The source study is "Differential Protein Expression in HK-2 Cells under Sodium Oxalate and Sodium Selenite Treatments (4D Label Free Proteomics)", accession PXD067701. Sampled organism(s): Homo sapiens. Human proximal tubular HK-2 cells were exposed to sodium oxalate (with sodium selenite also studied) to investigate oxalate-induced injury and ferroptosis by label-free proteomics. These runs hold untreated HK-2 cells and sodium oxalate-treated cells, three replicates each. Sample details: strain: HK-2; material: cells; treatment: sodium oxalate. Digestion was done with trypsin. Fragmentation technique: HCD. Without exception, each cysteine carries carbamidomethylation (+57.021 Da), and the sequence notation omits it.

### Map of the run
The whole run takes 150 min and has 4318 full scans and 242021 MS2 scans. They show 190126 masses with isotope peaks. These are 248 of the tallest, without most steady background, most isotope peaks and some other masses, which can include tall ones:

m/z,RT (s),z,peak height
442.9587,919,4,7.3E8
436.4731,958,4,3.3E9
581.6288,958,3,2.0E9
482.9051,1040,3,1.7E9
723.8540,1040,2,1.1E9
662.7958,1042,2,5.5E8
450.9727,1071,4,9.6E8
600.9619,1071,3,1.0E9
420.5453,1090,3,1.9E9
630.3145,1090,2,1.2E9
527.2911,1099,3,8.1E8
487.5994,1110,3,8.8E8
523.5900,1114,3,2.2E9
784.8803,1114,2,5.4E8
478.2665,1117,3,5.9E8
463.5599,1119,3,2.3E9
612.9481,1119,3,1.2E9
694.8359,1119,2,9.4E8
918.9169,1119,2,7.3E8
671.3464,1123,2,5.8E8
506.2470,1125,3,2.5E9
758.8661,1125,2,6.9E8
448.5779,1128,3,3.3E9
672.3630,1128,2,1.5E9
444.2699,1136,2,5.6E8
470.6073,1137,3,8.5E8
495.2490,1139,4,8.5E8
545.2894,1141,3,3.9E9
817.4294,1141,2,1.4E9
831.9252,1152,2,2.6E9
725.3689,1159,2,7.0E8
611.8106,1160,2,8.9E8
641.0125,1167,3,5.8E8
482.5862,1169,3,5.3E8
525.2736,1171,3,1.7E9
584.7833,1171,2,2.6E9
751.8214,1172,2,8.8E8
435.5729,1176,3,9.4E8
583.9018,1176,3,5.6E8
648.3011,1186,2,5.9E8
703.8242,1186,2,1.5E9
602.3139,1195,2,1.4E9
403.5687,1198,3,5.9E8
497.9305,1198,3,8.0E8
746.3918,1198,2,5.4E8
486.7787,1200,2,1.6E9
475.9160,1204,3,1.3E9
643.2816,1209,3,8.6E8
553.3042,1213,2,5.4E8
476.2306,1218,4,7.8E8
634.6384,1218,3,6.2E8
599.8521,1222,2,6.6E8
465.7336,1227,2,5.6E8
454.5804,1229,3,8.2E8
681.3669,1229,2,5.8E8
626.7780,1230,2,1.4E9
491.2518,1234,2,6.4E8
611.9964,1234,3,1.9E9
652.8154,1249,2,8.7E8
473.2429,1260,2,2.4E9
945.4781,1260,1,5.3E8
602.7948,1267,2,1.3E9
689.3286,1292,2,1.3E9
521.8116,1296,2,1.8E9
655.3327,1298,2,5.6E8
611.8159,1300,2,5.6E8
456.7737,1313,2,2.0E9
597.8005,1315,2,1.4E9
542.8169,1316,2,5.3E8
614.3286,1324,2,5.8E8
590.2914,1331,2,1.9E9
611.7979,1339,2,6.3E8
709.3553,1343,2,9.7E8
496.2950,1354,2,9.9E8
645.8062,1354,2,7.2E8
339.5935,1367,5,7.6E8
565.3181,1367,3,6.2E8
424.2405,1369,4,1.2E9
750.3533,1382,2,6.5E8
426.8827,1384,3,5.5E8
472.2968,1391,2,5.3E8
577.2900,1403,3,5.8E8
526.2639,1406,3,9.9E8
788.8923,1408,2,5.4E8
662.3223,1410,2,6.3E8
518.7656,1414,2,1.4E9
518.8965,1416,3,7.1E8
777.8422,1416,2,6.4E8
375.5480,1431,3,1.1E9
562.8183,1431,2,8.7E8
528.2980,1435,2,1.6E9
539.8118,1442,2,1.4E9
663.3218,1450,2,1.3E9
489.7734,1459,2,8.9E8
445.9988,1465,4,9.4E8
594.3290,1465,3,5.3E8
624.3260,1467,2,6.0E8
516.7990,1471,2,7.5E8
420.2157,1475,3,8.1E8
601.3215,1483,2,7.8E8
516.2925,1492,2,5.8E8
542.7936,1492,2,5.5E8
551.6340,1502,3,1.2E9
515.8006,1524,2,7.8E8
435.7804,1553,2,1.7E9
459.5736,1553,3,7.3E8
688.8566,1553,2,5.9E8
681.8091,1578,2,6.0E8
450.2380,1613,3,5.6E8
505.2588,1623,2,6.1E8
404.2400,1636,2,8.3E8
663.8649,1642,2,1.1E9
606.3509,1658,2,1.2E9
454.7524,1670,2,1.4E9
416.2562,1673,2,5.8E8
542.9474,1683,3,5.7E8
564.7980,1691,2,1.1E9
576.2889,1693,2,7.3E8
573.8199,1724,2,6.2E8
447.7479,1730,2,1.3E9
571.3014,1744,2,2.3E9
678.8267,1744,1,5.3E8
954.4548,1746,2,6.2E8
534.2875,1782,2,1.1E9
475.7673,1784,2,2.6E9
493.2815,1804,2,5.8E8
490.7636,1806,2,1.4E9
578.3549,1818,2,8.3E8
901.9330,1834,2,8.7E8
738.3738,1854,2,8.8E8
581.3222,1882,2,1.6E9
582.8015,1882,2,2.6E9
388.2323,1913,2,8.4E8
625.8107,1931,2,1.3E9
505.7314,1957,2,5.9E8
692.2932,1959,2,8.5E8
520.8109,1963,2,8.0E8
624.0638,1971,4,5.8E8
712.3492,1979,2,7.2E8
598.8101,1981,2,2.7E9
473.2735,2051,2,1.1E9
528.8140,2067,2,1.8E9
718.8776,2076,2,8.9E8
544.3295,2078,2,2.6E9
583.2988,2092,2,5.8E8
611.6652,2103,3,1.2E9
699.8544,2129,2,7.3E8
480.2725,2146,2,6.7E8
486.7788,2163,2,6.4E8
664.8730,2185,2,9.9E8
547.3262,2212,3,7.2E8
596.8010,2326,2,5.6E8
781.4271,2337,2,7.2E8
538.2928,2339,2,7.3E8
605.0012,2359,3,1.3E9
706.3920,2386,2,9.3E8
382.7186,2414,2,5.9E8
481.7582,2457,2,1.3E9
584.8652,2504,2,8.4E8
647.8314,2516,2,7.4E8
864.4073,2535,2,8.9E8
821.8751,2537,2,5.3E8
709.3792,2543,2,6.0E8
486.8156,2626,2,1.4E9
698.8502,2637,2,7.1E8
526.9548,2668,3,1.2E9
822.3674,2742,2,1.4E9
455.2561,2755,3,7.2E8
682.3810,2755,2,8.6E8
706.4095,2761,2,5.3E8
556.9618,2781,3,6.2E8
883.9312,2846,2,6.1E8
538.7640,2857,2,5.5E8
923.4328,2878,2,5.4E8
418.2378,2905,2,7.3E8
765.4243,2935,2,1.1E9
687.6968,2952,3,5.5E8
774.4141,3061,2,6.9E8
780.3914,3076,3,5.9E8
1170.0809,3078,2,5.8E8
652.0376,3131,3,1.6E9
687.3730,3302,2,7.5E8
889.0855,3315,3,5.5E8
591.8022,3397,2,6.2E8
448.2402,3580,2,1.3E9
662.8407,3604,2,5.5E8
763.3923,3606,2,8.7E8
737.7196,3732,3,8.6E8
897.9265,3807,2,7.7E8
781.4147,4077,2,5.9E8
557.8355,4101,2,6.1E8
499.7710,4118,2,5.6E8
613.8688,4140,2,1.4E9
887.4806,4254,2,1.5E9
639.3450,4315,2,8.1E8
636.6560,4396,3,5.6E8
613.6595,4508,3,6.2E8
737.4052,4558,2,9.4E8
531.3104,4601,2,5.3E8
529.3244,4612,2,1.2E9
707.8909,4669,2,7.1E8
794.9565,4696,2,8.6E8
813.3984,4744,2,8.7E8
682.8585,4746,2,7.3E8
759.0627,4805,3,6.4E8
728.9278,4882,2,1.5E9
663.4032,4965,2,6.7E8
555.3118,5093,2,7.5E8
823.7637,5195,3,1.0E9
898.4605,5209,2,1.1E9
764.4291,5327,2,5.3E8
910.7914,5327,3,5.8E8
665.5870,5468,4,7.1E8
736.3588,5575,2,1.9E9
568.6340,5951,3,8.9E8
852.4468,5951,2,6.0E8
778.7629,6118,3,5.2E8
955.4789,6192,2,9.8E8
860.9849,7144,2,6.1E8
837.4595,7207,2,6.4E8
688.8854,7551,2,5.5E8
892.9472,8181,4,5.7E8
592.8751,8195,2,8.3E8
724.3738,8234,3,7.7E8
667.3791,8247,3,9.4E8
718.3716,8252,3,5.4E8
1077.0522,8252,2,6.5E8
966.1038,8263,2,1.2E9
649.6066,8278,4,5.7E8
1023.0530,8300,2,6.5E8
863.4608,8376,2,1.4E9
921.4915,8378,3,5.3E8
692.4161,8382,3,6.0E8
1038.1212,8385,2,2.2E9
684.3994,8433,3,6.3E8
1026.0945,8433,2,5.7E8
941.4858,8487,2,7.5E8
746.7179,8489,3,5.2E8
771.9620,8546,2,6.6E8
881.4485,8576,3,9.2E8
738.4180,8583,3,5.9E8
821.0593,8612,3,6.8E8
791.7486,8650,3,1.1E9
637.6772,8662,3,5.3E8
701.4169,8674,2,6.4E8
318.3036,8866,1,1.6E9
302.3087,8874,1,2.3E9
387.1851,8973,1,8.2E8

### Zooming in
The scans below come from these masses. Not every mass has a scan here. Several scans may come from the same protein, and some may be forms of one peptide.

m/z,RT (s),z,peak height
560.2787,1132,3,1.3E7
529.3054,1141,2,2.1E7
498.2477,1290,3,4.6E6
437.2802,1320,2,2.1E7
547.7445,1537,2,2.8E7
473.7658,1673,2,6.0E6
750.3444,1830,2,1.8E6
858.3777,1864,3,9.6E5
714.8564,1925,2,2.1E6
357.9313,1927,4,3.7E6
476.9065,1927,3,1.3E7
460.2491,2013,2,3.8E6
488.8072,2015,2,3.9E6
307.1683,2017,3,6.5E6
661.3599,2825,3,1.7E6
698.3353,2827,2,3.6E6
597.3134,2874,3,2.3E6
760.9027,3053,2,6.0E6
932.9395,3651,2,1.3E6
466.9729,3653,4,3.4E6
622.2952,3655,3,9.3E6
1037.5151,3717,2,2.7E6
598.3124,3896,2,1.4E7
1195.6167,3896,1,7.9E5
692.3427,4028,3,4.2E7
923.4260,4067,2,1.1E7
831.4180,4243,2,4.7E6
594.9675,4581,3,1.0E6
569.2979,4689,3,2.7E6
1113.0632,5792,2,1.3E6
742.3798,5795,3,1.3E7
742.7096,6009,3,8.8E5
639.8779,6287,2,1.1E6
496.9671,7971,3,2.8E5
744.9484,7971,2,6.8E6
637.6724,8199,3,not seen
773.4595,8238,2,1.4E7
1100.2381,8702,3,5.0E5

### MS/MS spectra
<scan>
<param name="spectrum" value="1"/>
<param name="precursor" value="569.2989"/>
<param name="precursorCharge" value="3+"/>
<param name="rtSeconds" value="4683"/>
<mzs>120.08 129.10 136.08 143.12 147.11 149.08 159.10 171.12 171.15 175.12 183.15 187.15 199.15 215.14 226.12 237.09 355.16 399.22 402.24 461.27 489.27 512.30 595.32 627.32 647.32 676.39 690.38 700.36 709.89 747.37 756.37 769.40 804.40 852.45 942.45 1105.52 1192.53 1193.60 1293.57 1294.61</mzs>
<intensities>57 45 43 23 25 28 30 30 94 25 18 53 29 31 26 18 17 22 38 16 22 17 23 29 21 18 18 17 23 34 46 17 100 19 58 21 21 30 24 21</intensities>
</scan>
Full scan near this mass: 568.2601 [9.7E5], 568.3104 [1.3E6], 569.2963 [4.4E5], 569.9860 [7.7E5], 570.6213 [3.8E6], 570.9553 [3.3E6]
Hits:
#1 VVTLTSYWEDISHR: 0.99
Protein: Myoferlin (MYOF, Q9NZM1)
Peak assignments:
- y1 +R, 175.12
- y3 +SH, 399.22
- y4 +I, 512.30
- y5 +D, 627.32
- y6 +E, 756.37
- y7 +W, 942.45
- y8 +Y, 1105.52
- y9 +S, 1192.53
- y10 +T, 1293.57
- y10^2, 647.32
- b2 +VV, 199.15
- a2, 171.15
- imm. Y, 136.08
- imm. W, 159.10

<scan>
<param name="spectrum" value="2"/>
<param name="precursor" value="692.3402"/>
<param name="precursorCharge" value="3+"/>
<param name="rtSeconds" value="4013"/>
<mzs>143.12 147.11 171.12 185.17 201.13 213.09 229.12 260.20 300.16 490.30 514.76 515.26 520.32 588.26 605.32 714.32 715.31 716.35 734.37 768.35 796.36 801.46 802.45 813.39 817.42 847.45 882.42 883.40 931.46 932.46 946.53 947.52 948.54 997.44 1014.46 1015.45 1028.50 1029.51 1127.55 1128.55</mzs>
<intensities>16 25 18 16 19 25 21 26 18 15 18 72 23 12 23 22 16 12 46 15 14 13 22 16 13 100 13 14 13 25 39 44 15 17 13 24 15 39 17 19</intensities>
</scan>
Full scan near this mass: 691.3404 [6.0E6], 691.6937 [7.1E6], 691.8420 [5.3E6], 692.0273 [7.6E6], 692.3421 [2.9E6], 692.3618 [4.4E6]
Hits:
#1 GLELQPQDNN(+0.98)GLCDPYIK: 0.60
#2 GLELQPQDN(+0.98)NGLCDPYIK: 0.10
#3 none of these: 0.30
The peaks do not settle the modification site.
Protein: Myoferlin (MYOF, Q9NZM1), if the peptide is right
Peak assignments for the first candidate:
- y1 +K, 147.11
- y2 +I, 260.20
- y4 +PY, 520.32
- b2 +GL, 171.12
- b3 +E, 300.16
- a2, 143.12

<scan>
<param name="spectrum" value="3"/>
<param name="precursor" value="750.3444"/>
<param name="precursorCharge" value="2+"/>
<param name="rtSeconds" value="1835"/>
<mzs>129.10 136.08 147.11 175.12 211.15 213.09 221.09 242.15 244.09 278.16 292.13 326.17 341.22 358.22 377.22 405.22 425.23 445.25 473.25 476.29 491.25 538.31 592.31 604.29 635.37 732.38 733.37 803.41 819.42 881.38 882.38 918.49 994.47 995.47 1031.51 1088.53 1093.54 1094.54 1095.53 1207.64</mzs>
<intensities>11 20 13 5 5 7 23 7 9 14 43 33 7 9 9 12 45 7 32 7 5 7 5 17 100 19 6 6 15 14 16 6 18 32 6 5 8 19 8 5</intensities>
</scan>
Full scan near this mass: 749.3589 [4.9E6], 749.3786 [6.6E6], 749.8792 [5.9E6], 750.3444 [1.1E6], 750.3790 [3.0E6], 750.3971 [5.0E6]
Hits:
#1 EEYCVSGVNTWR: 0.75
#2 none of these: 0.25
Protein: Myoferlin (MYOF, Q9NZM1), if the peptide is right
Peak assignments:
- y1 +R, 175.12
- y6, 732.38
- y7 +S, 819.42
- y8 +V, 918.49
- imm. Y, 136.08

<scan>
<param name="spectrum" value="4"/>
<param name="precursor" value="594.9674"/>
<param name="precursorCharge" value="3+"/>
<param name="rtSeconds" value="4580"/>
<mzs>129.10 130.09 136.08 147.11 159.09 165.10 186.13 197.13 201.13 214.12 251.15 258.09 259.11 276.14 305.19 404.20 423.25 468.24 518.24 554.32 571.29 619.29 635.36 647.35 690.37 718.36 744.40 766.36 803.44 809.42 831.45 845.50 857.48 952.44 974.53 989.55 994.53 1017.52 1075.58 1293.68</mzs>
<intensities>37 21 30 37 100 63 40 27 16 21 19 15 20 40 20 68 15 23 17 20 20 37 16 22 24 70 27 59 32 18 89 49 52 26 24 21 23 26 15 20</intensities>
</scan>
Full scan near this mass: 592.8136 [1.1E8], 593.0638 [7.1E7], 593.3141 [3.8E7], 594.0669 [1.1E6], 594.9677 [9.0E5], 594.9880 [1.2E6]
Hits:
#1 RPETSFLWFTNPCK: 0.99
Protein: Myoferlin (MYOF, Q9NZM1)
Peak assignments:
- y1 +K, 147.11
- y3 +PC, 404.20
- y4 +N, 518.24
- y5 +T, 619.29
- y6 +F, 766.36
- y7 +W, 952.44
- b5, 571.29
- b6 +F, 718.36
- b7 +L, 831.45
- b8 +W, 1017.52
- y1-H2O, 129.10
- y1-NH3, 130.09
- a6, 690.37
- int PC, 258.09
- imm. W, 159.09

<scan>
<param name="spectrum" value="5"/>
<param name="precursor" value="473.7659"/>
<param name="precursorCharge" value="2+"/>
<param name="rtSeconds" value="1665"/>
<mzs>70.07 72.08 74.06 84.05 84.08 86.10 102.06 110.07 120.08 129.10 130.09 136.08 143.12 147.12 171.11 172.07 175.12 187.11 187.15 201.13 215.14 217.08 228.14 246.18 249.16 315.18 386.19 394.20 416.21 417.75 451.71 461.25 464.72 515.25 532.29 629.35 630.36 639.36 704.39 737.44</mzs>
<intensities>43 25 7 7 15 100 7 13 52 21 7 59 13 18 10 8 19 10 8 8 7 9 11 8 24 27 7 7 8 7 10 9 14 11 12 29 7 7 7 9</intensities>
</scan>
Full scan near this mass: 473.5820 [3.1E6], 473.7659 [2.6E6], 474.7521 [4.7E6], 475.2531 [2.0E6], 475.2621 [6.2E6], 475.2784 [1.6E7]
Hits:
#1 GIFPAAAGSR: 0.90
Protein: ADP-ribosylation factor-like protein 6-interacting protein 6 (ARL6IP6, Q8N6S5)
Peak assignments:
- y1 +R, 175.12
- y5, 461.25
- y6 +A, 532.29
- y7 +P, 629.35
- y7^2, 315.18
- b2 +GI, 171.11
- a2, 143.12
- imm. P, 70.07
- imm. L/I, 86.10
- imm. F, 120.08

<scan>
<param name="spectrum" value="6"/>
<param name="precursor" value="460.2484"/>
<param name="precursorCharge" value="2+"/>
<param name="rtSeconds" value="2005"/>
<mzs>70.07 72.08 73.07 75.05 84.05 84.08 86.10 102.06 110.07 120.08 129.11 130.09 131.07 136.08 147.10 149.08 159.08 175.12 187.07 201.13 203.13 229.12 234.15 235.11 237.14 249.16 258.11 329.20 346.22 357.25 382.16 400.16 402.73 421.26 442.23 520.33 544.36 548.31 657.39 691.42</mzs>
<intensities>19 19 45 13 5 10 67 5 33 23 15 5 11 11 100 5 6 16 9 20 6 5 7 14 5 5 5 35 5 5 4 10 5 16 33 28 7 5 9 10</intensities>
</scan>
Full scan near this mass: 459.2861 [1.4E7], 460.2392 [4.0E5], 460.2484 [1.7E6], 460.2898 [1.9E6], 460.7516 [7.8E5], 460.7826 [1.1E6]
Hits:
#1 DFHVFVR: 0.99
Protein: Monoglyceride lipase (MGLL, Q99685)
Peak assignments:
- y1 +R, 175.12
- y3 +FV, 421.26
- y4 +V, 520.33
- y5 +H, 657.39
- y5^2, 329.20
- y6^2 +F, 402.73
- b3 +DFH, 400.16
- b3-H2O, 382.16
- a2, 235.11
- imm. V, 72.08
- imm. H, 110.07
- imm. F, 120.08

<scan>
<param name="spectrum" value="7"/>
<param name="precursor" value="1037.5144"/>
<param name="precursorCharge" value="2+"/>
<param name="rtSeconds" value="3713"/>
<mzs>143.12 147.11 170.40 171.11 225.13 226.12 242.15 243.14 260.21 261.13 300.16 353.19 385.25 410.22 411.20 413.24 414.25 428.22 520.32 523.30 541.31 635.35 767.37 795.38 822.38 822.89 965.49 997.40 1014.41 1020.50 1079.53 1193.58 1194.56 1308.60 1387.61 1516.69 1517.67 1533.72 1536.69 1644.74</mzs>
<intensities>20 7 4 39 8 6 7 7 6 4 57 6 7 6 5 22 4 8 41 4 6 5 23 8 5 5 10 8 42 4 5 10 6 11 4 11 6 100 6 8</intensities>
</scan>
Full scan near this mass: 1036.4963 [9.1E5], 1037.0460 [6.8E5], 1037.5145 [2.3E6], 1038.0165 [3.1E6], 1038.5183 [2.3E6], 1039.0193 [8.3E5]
Hits:
#1 GLELQPQDNNGLCDPYIK: 0.99
Protein: Myoferlin (MYOF, Q9NZM1)
Peak assignments:
- y1 +K, 147.11
- y4 +PYI, 520.32
- y5 +D, 635.35
- y6 +C, 795.38
- y8 +GL, 965.49
- y9 +N, 1079.53
- y10 +N, 1193.58
- y11 +D, 1308.60
- y13 +PQ, 1533.72
- y13^2, 767.37
- b2 +GL, 171.11
- b3 +E, 300.16
- b4 +L, 413.24
- y13-NH3, 1516.69
- y14-NH3, 1644.74
- y14-H2O^2, 822.38
- b5-H2O, 523.30
- b14-H2O, 1536.69
- a2, 143.12
- a4, 385.25
- int LE-H2O, 225.13
- int QP, 226.12
- int LQ, 242.15
- int LE, 243.14
- int PY, 261.13

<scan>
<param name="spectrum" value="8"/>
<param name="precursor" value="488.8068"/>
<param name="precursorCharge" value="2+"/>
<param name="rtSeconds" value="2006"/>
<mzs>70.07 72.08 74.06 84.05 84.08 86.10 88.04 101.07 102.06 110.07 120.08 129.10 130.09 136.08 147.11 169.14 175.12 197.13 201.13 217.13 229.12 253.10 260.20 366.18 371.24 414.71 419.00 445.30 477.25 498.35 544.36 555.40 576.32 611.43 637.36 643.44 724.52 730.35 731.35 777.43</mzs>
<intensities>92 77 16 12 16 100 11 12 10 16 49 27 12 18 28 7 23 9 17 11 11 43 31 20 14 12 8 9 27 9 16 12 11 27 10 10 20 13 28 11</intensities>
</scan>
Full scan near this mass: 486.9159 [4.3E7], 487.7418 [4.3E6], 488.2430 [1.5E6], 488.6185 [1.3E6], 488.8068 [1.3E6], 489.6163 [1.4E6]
Hits:
#1 DHIIIIPR: 0.30
#2 none of these: 0.70
Protein: Gamma-adducin (ADD3, Q9UEY8), if the peptide is right
Peak assignments:
- y1 +R, 175.12
- y4 +IIP, 498.35
- y5 +I, 611.43
- y6 +I, 724.52
- b2 +DH, 253.10
- b3 +I, 366.18
- a1, 88.04
- imm. P, 70.07
- imm. L/I, 86.10
- imm. H, 110.07

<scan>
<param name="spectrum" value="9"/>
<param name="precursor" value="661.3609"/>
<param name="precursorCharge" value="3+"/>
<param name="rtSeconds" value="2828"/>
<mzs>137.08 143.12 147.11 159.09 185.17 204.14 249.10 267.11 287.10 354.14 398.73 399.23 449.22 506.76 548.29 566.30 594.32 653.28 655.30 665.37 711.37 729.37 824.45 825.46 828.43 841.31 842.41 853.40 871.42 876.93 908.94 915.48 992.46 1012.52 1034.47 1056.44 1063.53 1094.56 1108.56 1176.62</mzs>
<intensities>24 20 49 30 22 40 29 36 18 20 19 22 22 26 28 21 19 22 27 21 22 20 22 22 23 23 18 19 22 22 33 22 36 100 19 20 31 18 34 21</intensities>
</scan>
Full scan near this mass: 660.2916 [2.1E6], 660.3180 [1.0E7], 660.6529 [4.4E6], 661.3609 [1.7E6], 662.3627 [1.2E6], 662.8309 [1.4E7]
Hits:
#1 EHSIVYLKPSYAFGSVGK: 0.99
Protein: Peptidyl-prolyl cis-trans isomerase FKBP4 (FKBP4, Q02790)
Peak assignments:
- y1 +K, 147.11
- y2 +G, 204.14
- y6, 594.32
- y7 +A, 665.37
- y8 +Y, 828.43
- y9 +S, 915.48
- y10 +P, 1012.52
- y10^2, 506.76
- b2 +EH, 267.11
- b3 +S, 354.14
- b5 +IV, 566.30
- b6 +Y, 729.37
- b2-H2O, 249.10
- b4-H2O, 449.22
- b5-H2O, 548.29
- b7-H2O, 824.45
- b7-H2O+i, 825.46

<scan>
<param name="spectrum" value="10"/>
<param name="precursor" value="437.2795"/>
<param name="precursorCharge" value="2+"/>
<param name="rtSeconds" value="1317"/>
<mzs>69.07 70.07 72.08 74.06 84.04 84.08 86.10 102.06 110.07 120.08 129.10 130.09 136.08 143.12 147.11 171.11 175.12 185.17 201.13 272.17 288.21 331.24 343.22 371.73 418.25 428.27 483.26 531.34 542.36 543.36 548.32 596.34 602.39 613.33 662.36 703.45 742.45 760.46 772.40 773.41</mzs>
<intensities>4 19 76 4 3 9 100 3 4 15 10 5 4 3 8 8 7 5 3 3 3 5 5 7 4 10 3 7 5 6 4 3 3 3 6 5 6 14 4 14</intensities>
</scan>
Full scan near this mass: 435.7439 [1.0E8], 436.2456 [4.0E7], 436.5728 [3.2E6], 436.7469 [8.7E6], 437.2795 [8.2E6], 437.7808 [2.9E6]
Hits:
#1 IGTATVALK: 0.99
Protein: Myoferlin (MYOF, Q9NZM1)
Peak assignments:
- y1 +K, 147.11
- y3 +AL, 331.24
- y5 +TV, 531.34
- y6 +A, 602.39
- y7 +T, 703.45
- y8 +G, 760.46
- b2 +IG, 171.11
- b3 +T, 272.17
- y1-H2O, 129.10
- y1-NH3, 130.09
- y7-H2O^2, 343.22
- y8-H2O, 742.45
- y8-H2O^2, 371.73
- b7-H2O, 596.34
- a2, 143.12
- p-H2O^2, 428.27
- int TV, 201.13
- imm. V, 72.08
- imm. T, 74.06
- imm. K-NH3, 84.08
- imm. L/I, 86.10

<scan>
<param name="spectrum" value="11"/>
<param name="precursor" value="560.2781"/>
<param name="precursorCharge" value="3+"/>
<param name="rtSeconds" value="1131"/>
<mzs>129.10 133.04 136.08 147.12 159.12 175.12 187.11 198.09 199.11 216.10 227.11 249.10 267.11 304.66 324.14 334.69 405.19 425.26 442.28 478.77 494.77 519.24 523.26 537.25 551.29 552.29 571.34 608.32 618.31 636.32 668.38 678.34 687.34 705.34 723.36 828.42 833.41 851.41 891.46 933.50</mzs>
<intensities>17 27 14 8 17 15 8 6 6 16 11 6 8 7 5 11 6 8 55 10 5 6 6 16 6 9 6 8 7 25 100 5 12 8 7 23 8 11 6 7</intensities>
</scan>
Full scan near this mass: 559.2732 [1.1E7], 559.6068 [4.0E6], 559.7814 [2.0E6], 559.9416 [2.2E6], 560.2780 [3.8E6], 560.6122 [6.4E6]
Hits:
#1 EHGVGGVSQCPEPGLR: 0.99
Protein: 182 kDa tankyrase-1-binding protein (TNKS1BP1, Q9C0C2)
Peak assignments:
- y1 +R, 175.12
- y4 +PGL, 442.28
- y5 +E, 571.34
- y6 +P, 668.38
- y6^2, 334.69
- y7 +C, 828.42
- y13^2, 678.34
- b2 +EH, 267.11
- b3 +G, 324.14
- b6 +VGG, 537.25
- b7 +V, 636.32
- b8 +S, 723.36
- b9 +Q, 851.41
- y4-NH3, 425.26
- b2-H2O, 249.10
- b4-H2O, 405.19
- b6-H2O, 519.24
- b7-H2O, 618.31
- b8-H2O, 705.34
- b9-H2O, 833.41
- a7, 608.32
- int VS-CO, 159.12
- int VS, 187.11
- int SQ-H2O, 198.09
- int PE-CO, 199.11
- int SQ, 216.10
- int PE, 227.11
- imm. C(cam), 133.04

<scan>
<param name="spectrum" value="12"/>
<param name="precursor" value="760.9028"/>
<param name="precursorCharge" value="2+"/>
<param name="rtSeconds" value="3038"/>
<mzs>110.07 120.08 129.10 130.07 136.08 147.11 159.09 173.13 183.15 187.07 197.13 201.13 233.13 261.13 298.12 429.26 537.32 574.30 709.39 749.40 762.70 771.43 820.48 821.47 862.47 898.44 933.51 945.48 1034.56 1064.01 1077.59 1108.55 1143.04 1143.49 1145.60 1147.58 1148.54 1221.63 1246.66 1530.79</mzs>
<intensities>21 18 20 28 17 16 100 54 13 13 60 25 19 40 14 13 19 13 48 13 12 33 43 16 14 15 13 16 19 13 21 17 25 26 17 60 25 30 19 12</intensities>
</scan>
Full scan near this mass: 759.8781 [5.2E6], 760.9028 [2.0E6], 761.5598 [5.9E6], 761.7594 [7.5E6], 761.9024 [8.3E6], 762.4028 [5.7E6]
Hits:
#1 YPLPDDPSVPAPPR: 0.65
#2 none of these: 0.35
Protein: Myoferlin (MYOF, Q9NZM1), if the peptide is right
Peak assignments:
- y5, 537.32
- y8 +PSV, 820.48
- y11 +PDD, 1147.58
- b2 +YP, 261.13
- a2, 233.13
- imm. Y, 136.08

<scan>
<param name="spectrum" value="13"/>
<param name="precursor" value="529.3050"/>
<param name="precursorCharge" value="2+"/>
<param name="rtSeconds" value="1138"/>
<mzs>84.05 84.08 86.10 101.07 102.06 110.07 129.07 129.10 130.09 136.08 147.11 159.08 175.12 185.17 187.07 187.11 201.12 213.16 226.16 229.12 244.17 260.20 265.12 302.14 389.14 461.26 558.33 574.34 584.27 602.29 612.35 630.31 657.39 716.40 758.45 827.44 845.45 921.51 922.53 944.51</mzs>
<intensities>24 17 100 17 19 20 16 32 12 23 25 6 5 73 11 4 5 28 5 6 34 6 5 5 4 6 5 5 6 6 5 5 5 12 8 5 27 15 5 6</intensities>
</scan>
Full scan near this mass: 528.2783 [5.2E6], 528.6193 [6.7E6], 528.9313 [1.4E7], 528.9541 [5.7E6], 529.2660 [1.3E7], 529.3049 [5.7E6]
Hits:
#1 IVESASNIPK: 0.99
Protein: Myoferlin (MYOF, Q9NZM1)
Peak assignments:
- y1 +K, 147.11
- y2 +P, 244.17
- y5 +SNI, 558.33
- y7 +SA, 716.40
- y8 +E, 845.45
- y9 +V, 944.51
- b2 +IV, 213.16
- y1-H2O, 129.10
- y1-NH3, 130.09
- y2-H2O, 226.16
- y6-NH3, 612.35
- y8-H2O, 827.44
- a2, 185.17
- int SA, 159.08
- imm. E-H2O, 84.05
- imm. K-NH3, 84.08
- imm. L/I, 86.10
- imm. E, 102.06

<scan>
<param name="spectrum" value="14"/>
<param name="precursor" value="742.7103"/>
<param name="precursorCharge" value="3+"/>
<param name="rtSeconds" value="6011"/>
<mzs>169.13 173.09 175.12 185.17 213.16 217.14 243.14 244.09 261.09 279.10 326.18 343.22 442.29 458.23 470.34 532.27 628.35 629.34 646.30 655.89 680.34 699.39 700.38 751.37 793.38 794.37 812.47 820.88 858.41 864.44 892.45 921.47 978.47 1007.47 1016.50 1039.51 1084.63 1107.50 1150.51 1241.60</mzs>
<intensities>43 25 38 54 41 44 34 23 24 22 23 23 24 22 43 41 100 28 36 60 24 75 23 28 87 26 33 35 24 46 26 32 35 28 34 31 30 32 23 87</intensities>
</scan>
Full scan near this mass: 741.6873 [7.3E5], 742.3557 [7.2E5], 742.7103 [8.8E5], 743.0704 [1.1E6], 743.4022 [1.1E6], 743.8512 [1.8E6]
Hits:
#1 VIMELFDN(+0.98)DQVGKDEFLGR: 0.45
#2 VIMELFDNDQ(+0.98)VGKDEFLGR: 0.10
#3 none of these: 0.45
The peaks do not settle the modification site.
Protein: Myoferlin (MYOF, Q9NZM1), if the peptide is right
Peak assignments for the first candidate:
- y1 +R, 175.12
- y7, 864.44
- y8 +G, 921.47
- y14^2, 820.88
- y17^2 +MEL, 1007.47
- b2 +VI, 213.16
- b14-H2O^2, 794.37
- a2, 185.17

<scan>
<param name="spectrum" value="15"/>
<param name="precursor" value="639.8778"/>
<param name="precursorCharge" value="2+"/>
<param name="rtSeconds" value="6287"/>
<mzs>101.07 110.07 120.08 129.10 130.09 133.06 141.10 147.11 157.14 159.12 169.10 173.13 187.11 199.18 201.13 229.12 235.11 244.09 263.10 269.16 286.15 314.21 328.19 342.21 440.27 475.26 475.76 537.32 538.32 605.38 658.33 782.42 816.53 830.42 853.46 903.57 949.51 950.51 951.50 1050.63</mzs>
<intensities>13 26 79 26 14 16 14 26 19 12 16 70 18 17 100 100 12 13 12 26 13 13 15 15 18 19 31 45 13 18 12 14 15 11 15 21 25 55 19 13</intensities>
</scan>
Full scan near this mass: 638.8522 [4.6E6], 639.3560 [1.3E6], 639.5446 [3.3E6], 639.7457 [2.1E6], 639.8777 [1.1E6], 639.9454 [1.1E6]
Hits:
#1 LDFSSSLGIIVK: 0.40
#2 none of these: 0.60
Protein: Myoferlin (MYOF, Q9NZM1), if the peptide is right
Peak assignments:
- y1 +K, 147.11
- y8, 816.53
- y10 +FS, 1050.63
- b2 +LD, 229.12
- y1-H2O, 129.10
- y1-NH3, 130.09
- a2, 201.13
- imm. F, 120.08

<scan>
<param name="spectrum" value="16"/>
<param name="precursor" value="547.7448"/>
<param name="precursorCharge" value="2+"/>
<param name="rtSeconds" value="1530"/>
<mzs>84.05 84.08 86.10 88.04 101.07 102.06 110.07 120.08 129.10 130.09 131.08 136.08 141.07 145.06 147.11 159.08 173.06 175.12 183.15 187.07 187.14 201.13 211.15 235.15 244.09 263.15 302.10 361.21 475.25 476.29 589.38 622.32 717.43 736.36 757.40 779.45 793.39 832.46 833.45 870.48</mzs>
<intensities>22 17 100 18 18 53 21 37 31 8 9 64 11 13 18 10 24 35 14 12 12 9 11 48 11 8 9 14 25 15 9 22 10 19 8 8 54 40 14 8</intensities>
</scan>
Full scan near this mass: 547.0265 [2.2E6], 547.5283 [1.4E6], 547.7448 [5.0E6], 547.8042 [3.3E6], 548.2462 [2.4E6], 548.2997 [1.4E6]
Hits:
#1 DGEGNFNWR: 0.99
Protein: Myoferlin (MYOF, Q9NZM1)
Peak assignments:
- y1 +R, 175.12
- y2 +W, 361.21
- y3 +N, 475.25
- y4 +F, 622.32
- y5 +N, 736.36
- y6 +G, 793.39
- b2 +DG, 173.06
- b3 +E, 302.10
- a1, 88.04
- a2, 145.06
- int GEG, 244.09
- imm. E-H2O, 84.05
- imm. E, 102.06
- imm. F, 120.08

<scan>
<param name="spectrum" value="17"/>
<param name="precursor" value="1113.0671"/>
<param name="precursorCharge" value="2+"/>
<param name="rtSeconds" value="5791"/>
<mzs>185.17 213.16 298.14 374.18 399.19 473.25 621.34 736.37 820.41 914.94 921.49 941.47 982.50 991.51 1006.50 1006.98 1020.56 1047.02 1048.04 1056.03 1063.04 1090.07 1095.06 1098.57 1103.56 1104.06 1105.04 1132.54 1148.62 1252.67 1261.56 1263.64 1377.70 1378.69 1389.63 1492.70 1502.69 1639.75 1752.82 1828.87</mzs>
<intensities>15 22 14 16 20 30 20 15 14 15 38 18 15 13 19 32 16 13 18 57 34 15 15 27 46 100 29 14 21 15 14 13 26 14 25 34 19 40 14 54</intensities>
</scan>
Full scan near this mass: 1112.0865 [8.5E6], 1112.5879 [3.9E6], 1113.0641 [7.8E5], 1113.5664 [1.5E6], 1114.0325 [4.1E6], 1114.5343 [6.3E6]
Hits:
#1 VIMELFDNDQVGKDEFLGR: 0.99
Protein: Myoferlin (MYOF, Q9NZM1)
Peak assignments:
- y5, 621.34
- y6 +D, 736.37
- y8 +GK, 921.49
- y9 +V, 1020.56
- y10 +Q, 1148.62
- y11 +D, 1263.64
- y12 +N, 1377.70
- y13 +D, 1492.70
- y14 +F, 1639.75
- y14^2, 820.41
- y16^2 +EL, 941.47
- y17^2 +M, 1006.98
- b2 +VI, 213.16
- b4 +ME, 473.25
- a2, 185.17
- p-H2O^2, 1104.06
- int IME, 374.18

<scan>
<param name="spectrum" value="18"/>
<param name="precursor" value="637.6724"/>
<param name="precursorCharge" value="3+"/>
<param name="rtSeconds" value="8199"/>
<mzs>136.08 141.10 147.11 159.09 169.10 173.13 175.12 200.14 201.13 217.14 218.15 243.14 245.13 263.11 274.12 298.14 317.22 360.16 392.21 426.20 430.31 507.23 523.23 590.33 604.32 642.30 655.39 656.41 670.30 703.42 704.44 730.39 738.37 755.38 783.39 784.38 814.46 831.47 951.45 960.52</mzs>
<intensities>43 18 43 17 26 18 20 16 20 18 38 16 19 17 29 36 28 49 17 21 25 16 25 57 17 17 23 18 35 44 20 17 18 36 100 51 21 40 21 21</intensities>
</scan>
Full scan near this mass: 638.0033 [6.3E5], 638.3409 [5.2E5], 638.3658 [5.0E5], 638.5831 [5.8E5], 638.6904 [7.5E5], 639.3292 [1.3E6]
Hits:
#1 FPFDYLPAEQLCIVAK: 0.99
Protein: Myoferlin (MYOF, Q9NZM1)
Peak assignments:
- y1 +K, 147.11
- y2 +A, 218.15
- y3 +V, 317.22
- y5 +CI, 590.33
- y6 +L, 703.42
- y7 +Q, 831.47
- y8 +E, 960.52
- b2 +FP, 245.13
- b4 +FD, 507.23
- b5 +Y, 670.30
- b8 +LPA, 951.45
- y2-H2O, 200.14
- y2-NH3, 201.13
- y7-NH3, 814.46
- int PAEQ, 426.20
- imm. Y, 136.08

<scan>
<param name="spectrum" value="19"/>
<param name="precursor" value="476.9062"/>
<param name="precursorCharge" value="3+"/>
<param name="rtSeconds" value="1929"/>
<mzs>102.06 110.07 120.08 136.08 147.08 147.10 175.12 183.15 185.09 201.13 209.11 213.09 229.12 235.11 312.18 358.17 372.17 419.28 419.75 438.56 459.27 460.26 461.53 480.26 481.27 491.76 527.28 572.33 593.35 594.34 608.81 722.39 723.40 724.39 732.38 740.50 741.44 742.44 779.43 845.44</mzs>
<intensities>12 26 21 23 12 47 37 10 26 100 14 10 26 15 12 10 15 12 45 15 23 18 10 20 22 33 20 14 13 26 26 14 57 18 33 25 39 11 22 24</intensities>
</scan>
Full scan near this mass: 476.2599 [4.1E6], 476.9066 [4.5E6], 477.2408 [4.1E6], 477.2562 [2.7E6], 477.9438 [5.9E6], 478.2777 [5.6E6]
Hits:
#1 DPYAHICFLHR: 0.99
Protein: Myoferlin (MYOF, Q9NZM1)
Peak assignments:
- y1 +R, 175.12
- y2 +H, 312.18
- y4 +FL, 572.33
- y5 +C, 732.38
- y6 +I, 845.44
- y7^2 +H, 491.76
- y8^2 +A, 527.28
- y9^2 +Y, 608.81
- b2 +DP, 213.09
- y5-NH3^2, 358.17
- a2, 185.09
- int YAH, 372.17
- imm. H, 110.07
- imm. F, 120.08
- imm. Y, 136.08

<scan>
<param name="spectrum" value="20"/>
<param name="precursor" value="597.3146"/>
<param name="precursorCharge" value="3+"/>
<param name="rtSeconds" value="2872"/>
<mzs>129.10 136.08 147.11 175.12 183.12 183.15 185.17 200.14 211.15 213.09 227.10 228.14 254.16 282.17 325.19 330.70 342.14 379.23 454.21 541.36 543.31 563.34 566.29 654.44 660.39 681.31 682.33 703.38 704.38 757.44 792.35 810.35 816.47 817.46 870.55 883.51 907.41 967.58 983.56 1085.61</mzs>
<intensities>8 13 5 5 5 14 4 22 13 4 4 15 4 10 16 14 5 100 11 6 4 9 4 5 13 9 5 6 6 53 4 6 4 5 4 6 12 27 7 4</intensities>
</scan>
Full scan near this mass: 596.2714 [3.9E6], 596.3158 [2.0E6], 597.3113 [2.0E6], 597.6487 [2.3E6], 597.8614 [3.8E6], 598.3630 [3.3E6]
Hits:
#1 KWLLLNDPEDTSSGSK: 0.90
Protein: Myoferlin (MYOF, Q9NZM1)
Peak assignments:
- y1 +K, 147.11
- y6, 566.29
- y7 +D, 681.31
- y8 +E, 810.35
- y9 +P, 907.41
- y9^2, 454.21
- b4, 541.36
- b5 +L, 654.44
- b7 +ND, 883.51
- y1-H2O, 129.10
- y8-H2O, 792.35

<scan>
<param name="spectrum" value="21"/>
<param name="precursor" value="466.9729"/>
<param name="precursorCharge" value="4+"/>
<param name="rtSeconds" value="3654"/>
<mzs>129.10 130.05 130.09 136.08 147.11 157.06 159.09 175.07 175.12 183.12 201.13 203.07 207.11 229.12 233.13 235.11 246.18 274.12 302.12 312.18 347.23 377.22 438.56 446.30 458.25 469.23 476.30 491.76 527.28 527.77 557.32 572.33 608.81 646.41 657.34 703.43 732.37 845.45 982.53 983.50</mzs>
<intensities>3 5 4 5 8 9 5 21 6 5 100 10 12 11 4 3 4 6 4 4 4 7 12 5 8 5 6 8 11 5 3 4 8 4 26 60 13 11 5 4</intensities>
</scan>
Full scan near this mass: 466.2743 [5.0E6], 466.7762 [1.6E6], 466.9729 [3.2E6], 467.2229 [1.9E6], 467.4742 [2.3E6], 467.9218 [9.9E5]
Compared with scan 19, this peptide measures about 436.17 Da heavier. The peaks in common include scan 19's y1, y2, y4, y5, y6, y7^2, y8^2 and y9^2.
Hits:
#1 DSFSDPYAHICFLHR: 0.99
Protein: Myoferlin (MYOF, Q9NZM1)
Peak assignments:
- y1 +R, 175.12
- y2 +H, 312.18
- y4 +FL, 572.33
- y5 +C, 732.37
- y6 +I, 845.45
- y7 +H, 982.53
- y7^2, 491.76
- y8^2 +A, 527.28
- y9^2 +Y, 608.81
- y10^2 +P, 657.34
- y10^3, 438.56
- b2 +DS, 203.07
- a2, 175.07
- int PYAH, 469.23
- imm. Y, 136.08

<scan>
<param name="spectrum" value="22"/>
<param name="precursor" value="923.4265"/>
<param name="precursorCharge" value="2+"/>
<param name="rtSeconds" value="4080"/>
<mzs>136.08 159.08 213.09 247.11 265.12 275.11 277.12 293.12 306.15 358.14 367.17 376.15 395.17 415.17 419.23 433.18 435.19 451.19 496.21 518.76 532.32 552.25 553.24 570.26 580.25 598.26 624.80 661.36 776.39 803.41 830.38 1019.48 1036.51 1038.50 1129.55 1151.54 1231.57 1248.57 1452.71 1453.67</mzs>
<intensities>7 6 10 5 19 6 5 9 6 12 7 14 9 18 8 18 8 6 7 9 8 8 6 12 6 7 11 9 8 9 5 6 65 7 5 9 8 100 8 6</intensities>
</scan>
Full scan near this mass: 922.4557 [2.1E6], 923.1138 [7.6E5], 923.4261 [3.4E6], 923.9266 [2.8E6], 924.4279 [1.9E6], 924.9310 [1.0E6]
Hits:
#1 EYTGFPDPYDELNTGK: 0.99
Protein: Myoferlin (MYOF, Q9NZM1)
Peak assignments:
- y4, 419.23
- y5 +L, 532.32
- y6 +E, 661.36
- y7 +D, 776.39
- y9 +PY, 1036.51
- y9^2, 518.76
- y10 +D, 1151.54
- y11 +P, 1248.57
- y11^2, 624.80
- y13 +GF, 1452.71
- b2 +EY, 293.12
- b4 +TG, 451.19
- b5 +F, 598.26
- y9-NH3, 1019.48
- y11-NH3, 1231.57
- b2-H2O, 275.11
- b3-H2O, 376.15
- b4-H2O, 433.18
- b5-H2O, 580.25
- a2, 265.12
- a5, 570.26
- int TG, 159.08
- int PD, 213.09
- int TGF, 306.15
- imm. Y, 136.08

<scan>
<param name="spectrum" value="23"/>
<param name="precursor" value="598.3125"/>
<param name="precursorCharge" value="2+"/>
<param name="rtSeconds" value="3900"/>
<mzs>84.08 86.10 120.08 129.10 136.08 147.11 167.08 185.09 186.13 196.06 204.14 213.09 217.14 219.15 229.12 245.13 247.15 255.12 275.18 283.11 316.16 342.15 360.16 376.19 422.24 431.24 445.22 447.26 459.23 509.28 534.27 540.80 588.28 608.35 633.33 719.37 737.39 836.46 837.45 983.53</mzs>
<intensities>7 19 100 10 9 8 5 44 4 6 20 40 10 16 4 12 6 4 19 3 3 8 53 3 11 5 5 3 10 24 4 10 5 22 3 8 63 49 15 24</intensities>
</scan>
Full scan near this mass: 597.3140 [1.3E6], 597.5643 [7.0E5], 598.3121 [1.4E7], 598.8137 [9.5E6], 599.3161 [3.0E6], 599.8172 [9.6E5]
Hits:
#1 DPFVEVSFAGK: 0.99
Protein: Myoferlin (MYOF, Q9NZM1) (or a close relative)
Peak assignments:
- y1 +K, 147.11
- y2 +G, 204.14
- y3 +A, 275.18
- y4 +F, 422.24
- y5 +S, 509.28
- y6 +V, 608.35
- y7 +E, 737.39
- y8 +V, 836.46
- y9 +F, 983.53
- y10^2 +P, 540.80
- b2 +DP, 213.09
- b3 +F, 360.16
- b4 +V, 459.23
- b5 +E, 588.28
- y1-H2O, 129.10
- y2-H2O, 186.13
- b3-H2O, 342.15
- a2, 185.09
- int PF-CO, 217.14
- int FV-CO, 219.15
- int VE, 229.12
- int PF, 245.13
- int FV, 247.15
- imm. K-NH3, 84.08
- imm. F, 120.08

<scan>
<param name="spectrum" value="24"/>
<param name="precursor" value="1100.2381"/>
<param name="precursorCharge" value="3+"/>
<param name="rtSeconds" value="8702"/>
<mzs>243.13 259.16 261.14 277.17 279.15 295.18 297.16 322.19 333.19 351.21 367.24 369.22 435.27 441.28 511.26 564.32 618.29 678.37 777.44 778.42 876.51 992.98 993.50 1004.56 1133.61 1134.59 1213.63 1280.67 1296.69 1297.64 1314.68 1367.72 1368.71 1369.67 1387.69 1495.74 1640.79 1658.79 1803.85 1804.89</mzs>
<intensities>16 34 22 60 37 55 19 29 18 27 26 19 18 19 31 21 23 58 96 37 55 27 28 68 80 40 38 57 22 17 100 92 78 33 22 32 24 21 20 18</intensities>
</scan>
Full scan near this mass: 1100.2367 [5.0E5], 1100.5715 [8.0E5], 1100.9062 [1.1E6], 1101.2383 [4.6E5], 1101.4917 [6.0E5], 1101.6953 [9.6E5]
Hits:
#1 AFSDLTSQLHITPGTAYQSFEQVVNELFR: 0.99
Protein: Bcl-2-like protein 1 (BCL2L1, Q07817)
Peak assignments:
- y2 +FR, 322.19
- y3 +L, 435.27
- y4 +E, 564.32
- y5 +N, 678.37
- y6 +V, 777.44
- y7 +V, 876.51
- y8 +Q, 1004.56
- y9 +E, 1133.61
- y10 +F, 1280.67
- y11 +S, 1367.72
- y12 +Q, 1495.74
- y17^2, 992.98
- b11, 1213.63
- b12 +T, 1314.68
- y13-H2O, 1640.79
- b12-H2O, 1296.69
- b12-NH3, 1297.64
- int PGTAYQ, 618.29

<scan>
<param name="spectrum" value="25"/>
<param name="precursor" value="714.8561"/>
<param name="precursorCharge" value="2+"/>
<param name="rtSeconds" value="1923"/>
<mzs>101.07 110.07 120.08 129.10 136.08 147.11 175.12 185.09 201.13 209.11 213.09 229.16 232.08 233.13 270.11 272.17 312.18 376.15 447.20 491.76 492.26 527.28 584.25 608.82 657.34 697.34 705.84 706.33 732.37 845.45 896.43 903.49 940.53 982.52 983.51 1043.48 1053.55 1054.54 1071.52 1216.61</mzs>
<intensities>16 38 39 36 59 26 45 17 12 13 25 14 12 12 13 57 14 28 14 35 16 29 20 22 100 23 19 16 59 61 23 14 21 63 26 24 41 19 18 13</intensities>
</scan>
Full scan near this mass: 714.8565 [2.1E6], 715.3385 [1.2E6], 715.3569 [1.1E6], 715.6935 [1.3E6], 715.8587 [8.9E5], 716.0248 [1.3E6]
The same neutral mass as scan 19, at another charge and at about the same time. Shared peaks include that scan's b2, y1, y2, y5, y6, y7^2, y8^2 and y9^2.
Hits:
#1 DPYAHICFLHR: 0.99
Protein: Myoferlin (MYOF, Q9NZM1)
Peak assignments:
- y1 +R, 175.12
- y2 +H, 312.18
- y5 +CFL, 732.37
- y6 +I, 845.45
- y7 +H, 982.52
- y7^2, 491.76
- y8 +A, 1053.55
- y8^2, 527.28
- y9 +Y, 1216.61
- y9^2, 608.82
- y10^2 +P, 657.34
- b2 +DP, 213.09
- b3 +Y, 376.15
- b4 +A, 447.20
- b5 +H, 584.25
- b6 +I, 697.34
- a2, 185.09
- p-H2O^2, 705.84
- p-NH3^2, 706.33
- int AH, 209.11
- imm. H, 110.07
- imm. F, 120.08
- imm. Y, 136.08

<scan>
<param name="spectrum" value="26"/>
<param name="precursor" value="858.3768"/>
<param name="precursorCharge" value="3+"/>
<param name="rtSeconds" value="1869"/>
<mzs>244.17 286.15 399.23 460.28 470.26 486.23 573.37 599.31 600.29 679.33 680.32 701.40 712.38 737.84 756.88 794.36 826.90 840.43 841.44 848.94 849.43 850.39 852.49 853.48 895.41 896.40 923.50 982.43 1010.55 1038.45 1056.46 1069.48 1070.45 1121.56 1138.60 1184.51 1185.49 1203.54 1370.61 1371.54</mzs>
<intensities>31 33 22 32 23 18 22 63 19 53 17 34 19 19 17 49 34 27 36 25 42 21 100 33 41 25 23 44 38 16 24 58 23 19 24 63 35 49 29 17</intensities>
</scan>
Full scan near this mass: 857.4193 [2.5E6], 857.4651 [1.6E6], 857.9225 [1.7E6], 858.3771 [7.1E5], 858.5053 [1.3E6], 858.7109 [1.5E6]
Hits:
#1 NGAGLHTASSCFWDSSTDGSCTVR: 0.90
Protein: Dynein light chain Tctex-type 1 (DYNLT1, P63172)
Peak assignments:
- y6, 679.33
- y7 +D, 794.36
- y8 +T, 895.41
- y9 +S, 982.43
- y10 +S, 1069.48
- y11 +D, 1184.51
- y12 +W, 1370.61
- b11, 1056.46
- b12 +F, 1203.54
- b11-H2O, 1038.45

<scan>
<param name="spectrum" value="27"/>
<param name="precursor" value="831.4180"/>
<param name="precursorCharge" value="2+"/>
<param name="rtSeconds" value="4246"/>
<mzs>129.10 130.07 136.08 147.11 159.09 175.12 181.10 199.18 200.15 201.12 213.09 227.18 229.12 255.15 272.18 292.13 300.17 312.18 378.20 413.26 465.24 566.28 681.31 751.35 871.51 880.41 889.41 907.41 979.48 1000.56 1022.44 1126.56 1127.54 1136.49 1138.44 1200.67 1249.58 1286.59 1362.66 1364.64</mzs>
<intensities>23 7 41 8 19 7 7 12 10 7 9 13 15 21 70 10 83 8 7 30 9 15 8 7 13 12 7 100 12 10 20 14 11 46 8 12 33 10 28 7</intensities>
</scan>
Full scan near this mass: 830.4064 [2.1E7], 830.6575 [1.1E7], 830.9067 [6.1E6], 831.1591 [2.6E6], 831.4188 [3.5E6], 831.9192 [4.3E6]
Against scan 20, this peptide measures about 128.10 Da lighter. The peaks in common include that scan's y1, y6, y7 and y9. Moved by the same mass: scan 20's b4 to 413.26 (b3 here).
Hits:
#1 WLLLNDPEDTSSGSK: 0.99
Protein: Myoferlin (MYOF, Q9NZM1)
Peak assignments:
- y1 +K, 147.11
- y4 +SGS, 378.20
- y5 +S, 465.24
- y6 +T, 566.28
- y7 +D, 681.31
- y9 +PE, 907.41
- y10 +D, 1022.44
- y11 +N, 1136.49
- y12 +L, 1249.58
- y13 +L, 1362.66
- b2 +WL, 300.17
- b3 +L, 413.26
- y1-H2O, 129.10
- y9-H2O, 889.41
- a2, 272.18
- int LL-CO, 199.18
- int DP, 213.09
- int LL, 227.18
- imm. W, 159.09

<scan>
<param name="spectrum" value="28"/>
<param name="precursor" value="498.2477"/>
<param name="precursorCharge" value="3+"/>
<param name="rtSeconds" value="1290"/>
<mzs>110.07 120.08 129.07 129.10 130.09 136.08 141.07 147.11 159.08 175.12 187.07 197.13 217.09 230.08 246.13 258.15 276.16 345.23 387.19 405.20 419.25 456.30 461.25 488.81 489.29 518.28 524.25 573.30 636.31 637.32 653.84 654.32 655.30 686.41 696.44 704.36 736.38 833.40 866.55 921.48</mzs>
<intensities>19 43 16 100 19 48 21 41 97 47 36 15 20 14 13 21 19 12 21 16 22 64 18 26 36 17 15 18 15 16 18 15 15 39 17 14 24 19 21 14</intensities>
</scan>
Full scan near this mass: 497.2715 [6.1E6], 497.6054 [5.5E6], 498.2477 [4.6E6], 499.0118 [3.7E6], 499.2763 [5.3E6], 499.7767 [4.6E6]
Hits:
#1 DNDQVGKDEFLGR: 0.60
#2 none of these: 0.40
Protein: Myoferlin (MYOF, Q9NZM1), if the peptide is right
Peak assignments:
- y1 +R, 175.12
- y3 +LG, 345.23
- y6 +DEF, 736.38
- y8 +GK, 921.48
- y8^2, 461.25
- b2 +DN, 230.08
- imm. F, 120.08

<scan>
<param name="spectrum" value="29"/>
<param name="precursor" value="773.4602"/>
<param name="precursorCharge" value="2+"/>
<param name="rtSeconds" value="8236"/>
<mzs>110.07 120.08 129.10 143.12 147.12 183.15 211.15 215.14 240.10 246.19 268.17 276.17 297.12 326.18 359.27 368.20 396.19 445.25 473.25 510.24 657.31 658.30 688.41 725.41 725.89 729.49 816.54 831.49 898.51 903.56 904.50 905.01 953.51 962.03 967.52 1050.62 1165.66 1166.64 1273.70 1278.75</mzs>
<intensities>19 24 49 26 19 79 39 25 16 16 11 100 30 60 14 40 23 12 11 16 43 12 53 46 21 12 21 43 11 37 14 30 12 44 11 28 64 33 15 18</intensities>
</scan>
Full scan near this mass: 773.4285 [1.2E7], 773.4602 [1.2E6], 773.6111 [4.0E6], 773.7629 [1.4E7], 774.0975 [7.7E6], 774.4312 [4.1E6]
Hits:
#1 GIPLDFSSSLGIIVK: 0.99
Protein: Myoferlin (MYOF, Q9NZM1)
Peak assignments:
- y1 +K, 147.12
- y2 +V, 246.19
- y3 +I, 359.27
- y7, 729.49
- y9 +SS, 903.56
- y10 +F, 1050.62
- y11 +D, 1165.66
- y12 +L, 1278.75
- y13^2 +P, 688.41
- b3 +GIP, 268.17
- y1-H2O, 129.10
- a2, 143.12
- int PLD, 326.18
- int PLDF, 473.25
- imm. F, 120.08

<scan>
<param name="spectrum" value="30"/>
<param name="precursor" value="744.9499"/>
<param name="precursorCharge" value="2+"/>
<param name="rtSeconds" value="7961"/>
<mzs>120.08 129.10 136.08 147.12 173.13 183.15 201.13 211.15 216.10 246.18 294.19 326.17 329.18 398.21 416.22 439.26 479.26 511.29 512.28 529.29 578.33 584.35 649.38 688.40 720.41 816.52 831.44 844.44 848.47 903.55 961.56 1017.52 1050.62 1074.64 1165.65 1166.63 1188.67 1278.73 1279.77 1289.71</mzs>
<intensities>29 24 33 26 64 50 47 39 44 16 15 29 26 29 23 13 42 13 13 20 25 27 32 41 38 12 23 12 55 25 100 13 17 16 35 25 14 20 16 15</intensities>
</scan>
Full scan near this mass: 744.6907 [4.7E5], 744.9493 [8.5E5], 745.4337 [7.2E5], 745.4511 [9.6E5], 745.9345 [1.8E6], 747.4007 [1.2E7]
Relative to scan 29, this peptide measures about 57.02 Da lighter. Recurring here: scan 29's y2, y9, y10, y11, y12 and y13^2. Shifted by that mass: scan 29's b3 to 211.15 (b2 here).
Hits:
#1 IPLDFSSSLGIIVK: 0.99
Protein: Myoferlin (MYOF, Q9NZM1)
Peak assignments:
- y2 +VK, 246.18
- y8, 816.52
- y9 +S, 903.55
- y10 +F, 1050.62
- y11 +D, 1165.65
- y12 +L, 1278.73
- y13^2 +P, 688.40
- b2 +IP, 211.15
- b4 +LD, 439.26
- b10, 1017.52
- y1-H2O, 129.10
- a2, 183.15
- int PLD, 326.17
- imm. F, 120.08

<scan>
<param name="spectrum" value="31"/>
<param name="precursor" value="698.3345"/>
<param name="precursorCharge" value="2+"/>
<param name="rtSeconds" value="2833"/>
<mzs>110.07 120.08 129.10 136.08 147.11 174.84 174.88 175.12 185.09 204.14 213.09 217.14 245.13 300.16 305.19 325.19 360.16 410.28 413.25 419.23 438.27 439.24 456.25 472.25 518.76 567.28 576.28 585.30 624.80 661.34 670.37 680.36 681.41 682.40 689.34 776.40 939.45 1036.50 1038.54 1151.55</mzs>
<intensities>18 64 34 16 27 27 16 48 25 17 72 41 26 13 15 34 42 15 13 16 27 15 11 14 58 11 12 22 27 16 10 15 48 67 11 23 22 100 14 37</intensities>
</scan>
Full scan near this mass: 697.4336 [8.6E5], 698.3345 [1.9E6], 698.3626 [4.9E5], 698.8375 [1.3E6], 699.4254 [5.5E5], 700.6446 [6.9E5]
Against scan 22, the neutral mass is about 450.18 Da lighter. Recurring here: scan 22's y4, y9, y9^2 and y11^2.
Hits:
#1 FPDPYDELNTGK: 0.99
Protein: Myoferlin (MYOF, Q9NZM1)
Peak assignments:
- y1 +K, 147.11
- y2 +G, 204.14
- y3 +T, 305.19
- y4 +N, 419.23
- y8, 939.45
- y9 +P, 1036.50
- y9^2, 518.76
- y11^2 +PD, 624.80
- b2 +FP, 245.13
- b3 +D, 360.16
- y1-H2O, 129.10
- a2, 217.14
- int PD-CO, 185.09
- int PD, 213.09
- imm. F, 120.08
- imm. Y, 136.08

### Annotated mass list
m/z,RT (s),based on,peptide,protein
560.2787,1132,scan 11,EHGVGGVSQCPEPGLR,TNKS1BP1
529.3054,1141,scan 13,IVESASNIPK,MYOF
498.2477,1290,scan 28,DNDQVGKDEFLGR (uncertain),"MYOF, if the peptide is right"
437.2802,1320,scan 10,IGTATVALK,MYOF
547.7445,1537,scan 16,DGEGNFNWR,MYOF
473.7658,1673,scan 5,GIFPAAAGSR,ARL6IP6
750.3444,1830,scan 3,EEYCVSGVNTWR (uncertain),"MYOF, if the peptide is right"
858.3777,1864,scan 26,NGAGLHTASSCFWDSSTDGSCTVR,DYNLT1
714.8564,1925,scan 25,DPYAHICFLHR,MYOF
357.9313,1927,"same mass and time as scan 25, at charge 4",DPYAHICFLHR,MYOF
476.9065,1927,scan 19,DPYAHICFLHR,MYOF
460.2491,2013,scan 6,DFHVFVR,MGLL
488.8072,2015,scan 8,DHIIIIPR (only a guess),"ADD3, if the peptide is right"
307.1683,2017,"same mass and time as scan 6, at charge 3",DFHVFVR,MGLL
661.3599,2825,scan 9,EHSIVYLKPSYAFGSVGK,FKBP4
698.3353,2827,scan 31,FPDPYDELNTGK,MYOF
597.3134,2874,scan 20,KWLLLNDPEDTSSGSK,MYOF
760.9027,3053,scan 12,YPLPDDPSVPAPPR (uncertain),"MYOF, if the peptide is right"
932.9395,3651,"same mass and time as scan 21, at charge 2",DSFSDPYAHICFLHR,MYOF
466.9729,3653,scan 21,DSFSDPYAHICFLHR,MYOF
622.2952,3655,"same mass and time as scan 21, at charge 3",DSFSDPYAHICFLHR,MYOF
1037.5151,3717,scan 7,GLELQPQDNNGLCDPYIK,MYOF
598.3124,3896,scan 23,DPFVEVSFAGK,MYOF (or a close relative)
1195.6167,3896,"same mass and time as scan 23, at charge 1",DPFVEVSFAGK,MYOF (or a close relative)
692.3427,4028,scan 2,GLELQPQDNN(+0.98)GLCDPYIK (uncertain),"MYOF, if the peptide is right"
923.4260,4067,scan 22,EYTGFPDPYDELNTGK,MYOF
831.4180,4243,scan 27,WLLLNDPEDTSSGSK,MYOF
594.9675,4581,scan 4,RPETSFLWFTNPCK,MYOF
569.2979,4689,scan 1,VVTLTSYWEDISHR,MYOF
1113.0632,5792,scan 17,VIMELFDNDQVGKDEFLGR,MYOF
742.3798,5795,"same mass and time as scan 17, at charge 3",VIMELFDNDQVGKDEFLGR,MYOF
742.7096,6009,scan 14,VIMELFDN(+0.98)DQVGKDEFLGR (only a guess),"MYOF, if the peptide is right"
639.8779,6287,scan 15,LDFSSSLGIIVK (only a guess),"MYOF, if the peptide is right"
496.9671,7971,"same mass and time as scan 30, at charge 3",IPLDFSSSLGIIVK,MYOF
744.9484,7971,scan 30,IPLDFSSSLGIIVK,MYOF
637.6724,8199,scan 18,FPFDYLPAEQLCIVAK,MYOF
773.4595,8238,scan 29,GIPLDFSSSLGIIVK,MYOF
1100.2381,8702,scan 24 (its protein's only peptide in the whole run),AFSDLTSQLHITPGTAYQSFEQVVNELFR,BCL2L1 (rests on one peptide)

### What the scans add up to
- Scans 1, 4, 7, 10, 13, 16, 17, 18, 19, 20, 21, 22, 23, 25, 27, 29, 30 and 31: 17 peptides of Myoferlin (MYOF, Q9NZM1). These scans cover residues 5-14, 56-70, 81-89, 298-313, 396-406, 512-527, 640-653, 1157-1171, 1211-1229, 1562-1579, 1839-1847, 1850-1865 and 2001-2014 of its 2061 residues. 1 of the peptides could also come from a close relative. Scans 2, 3, 12, 14, 15 and 28 may belong here too.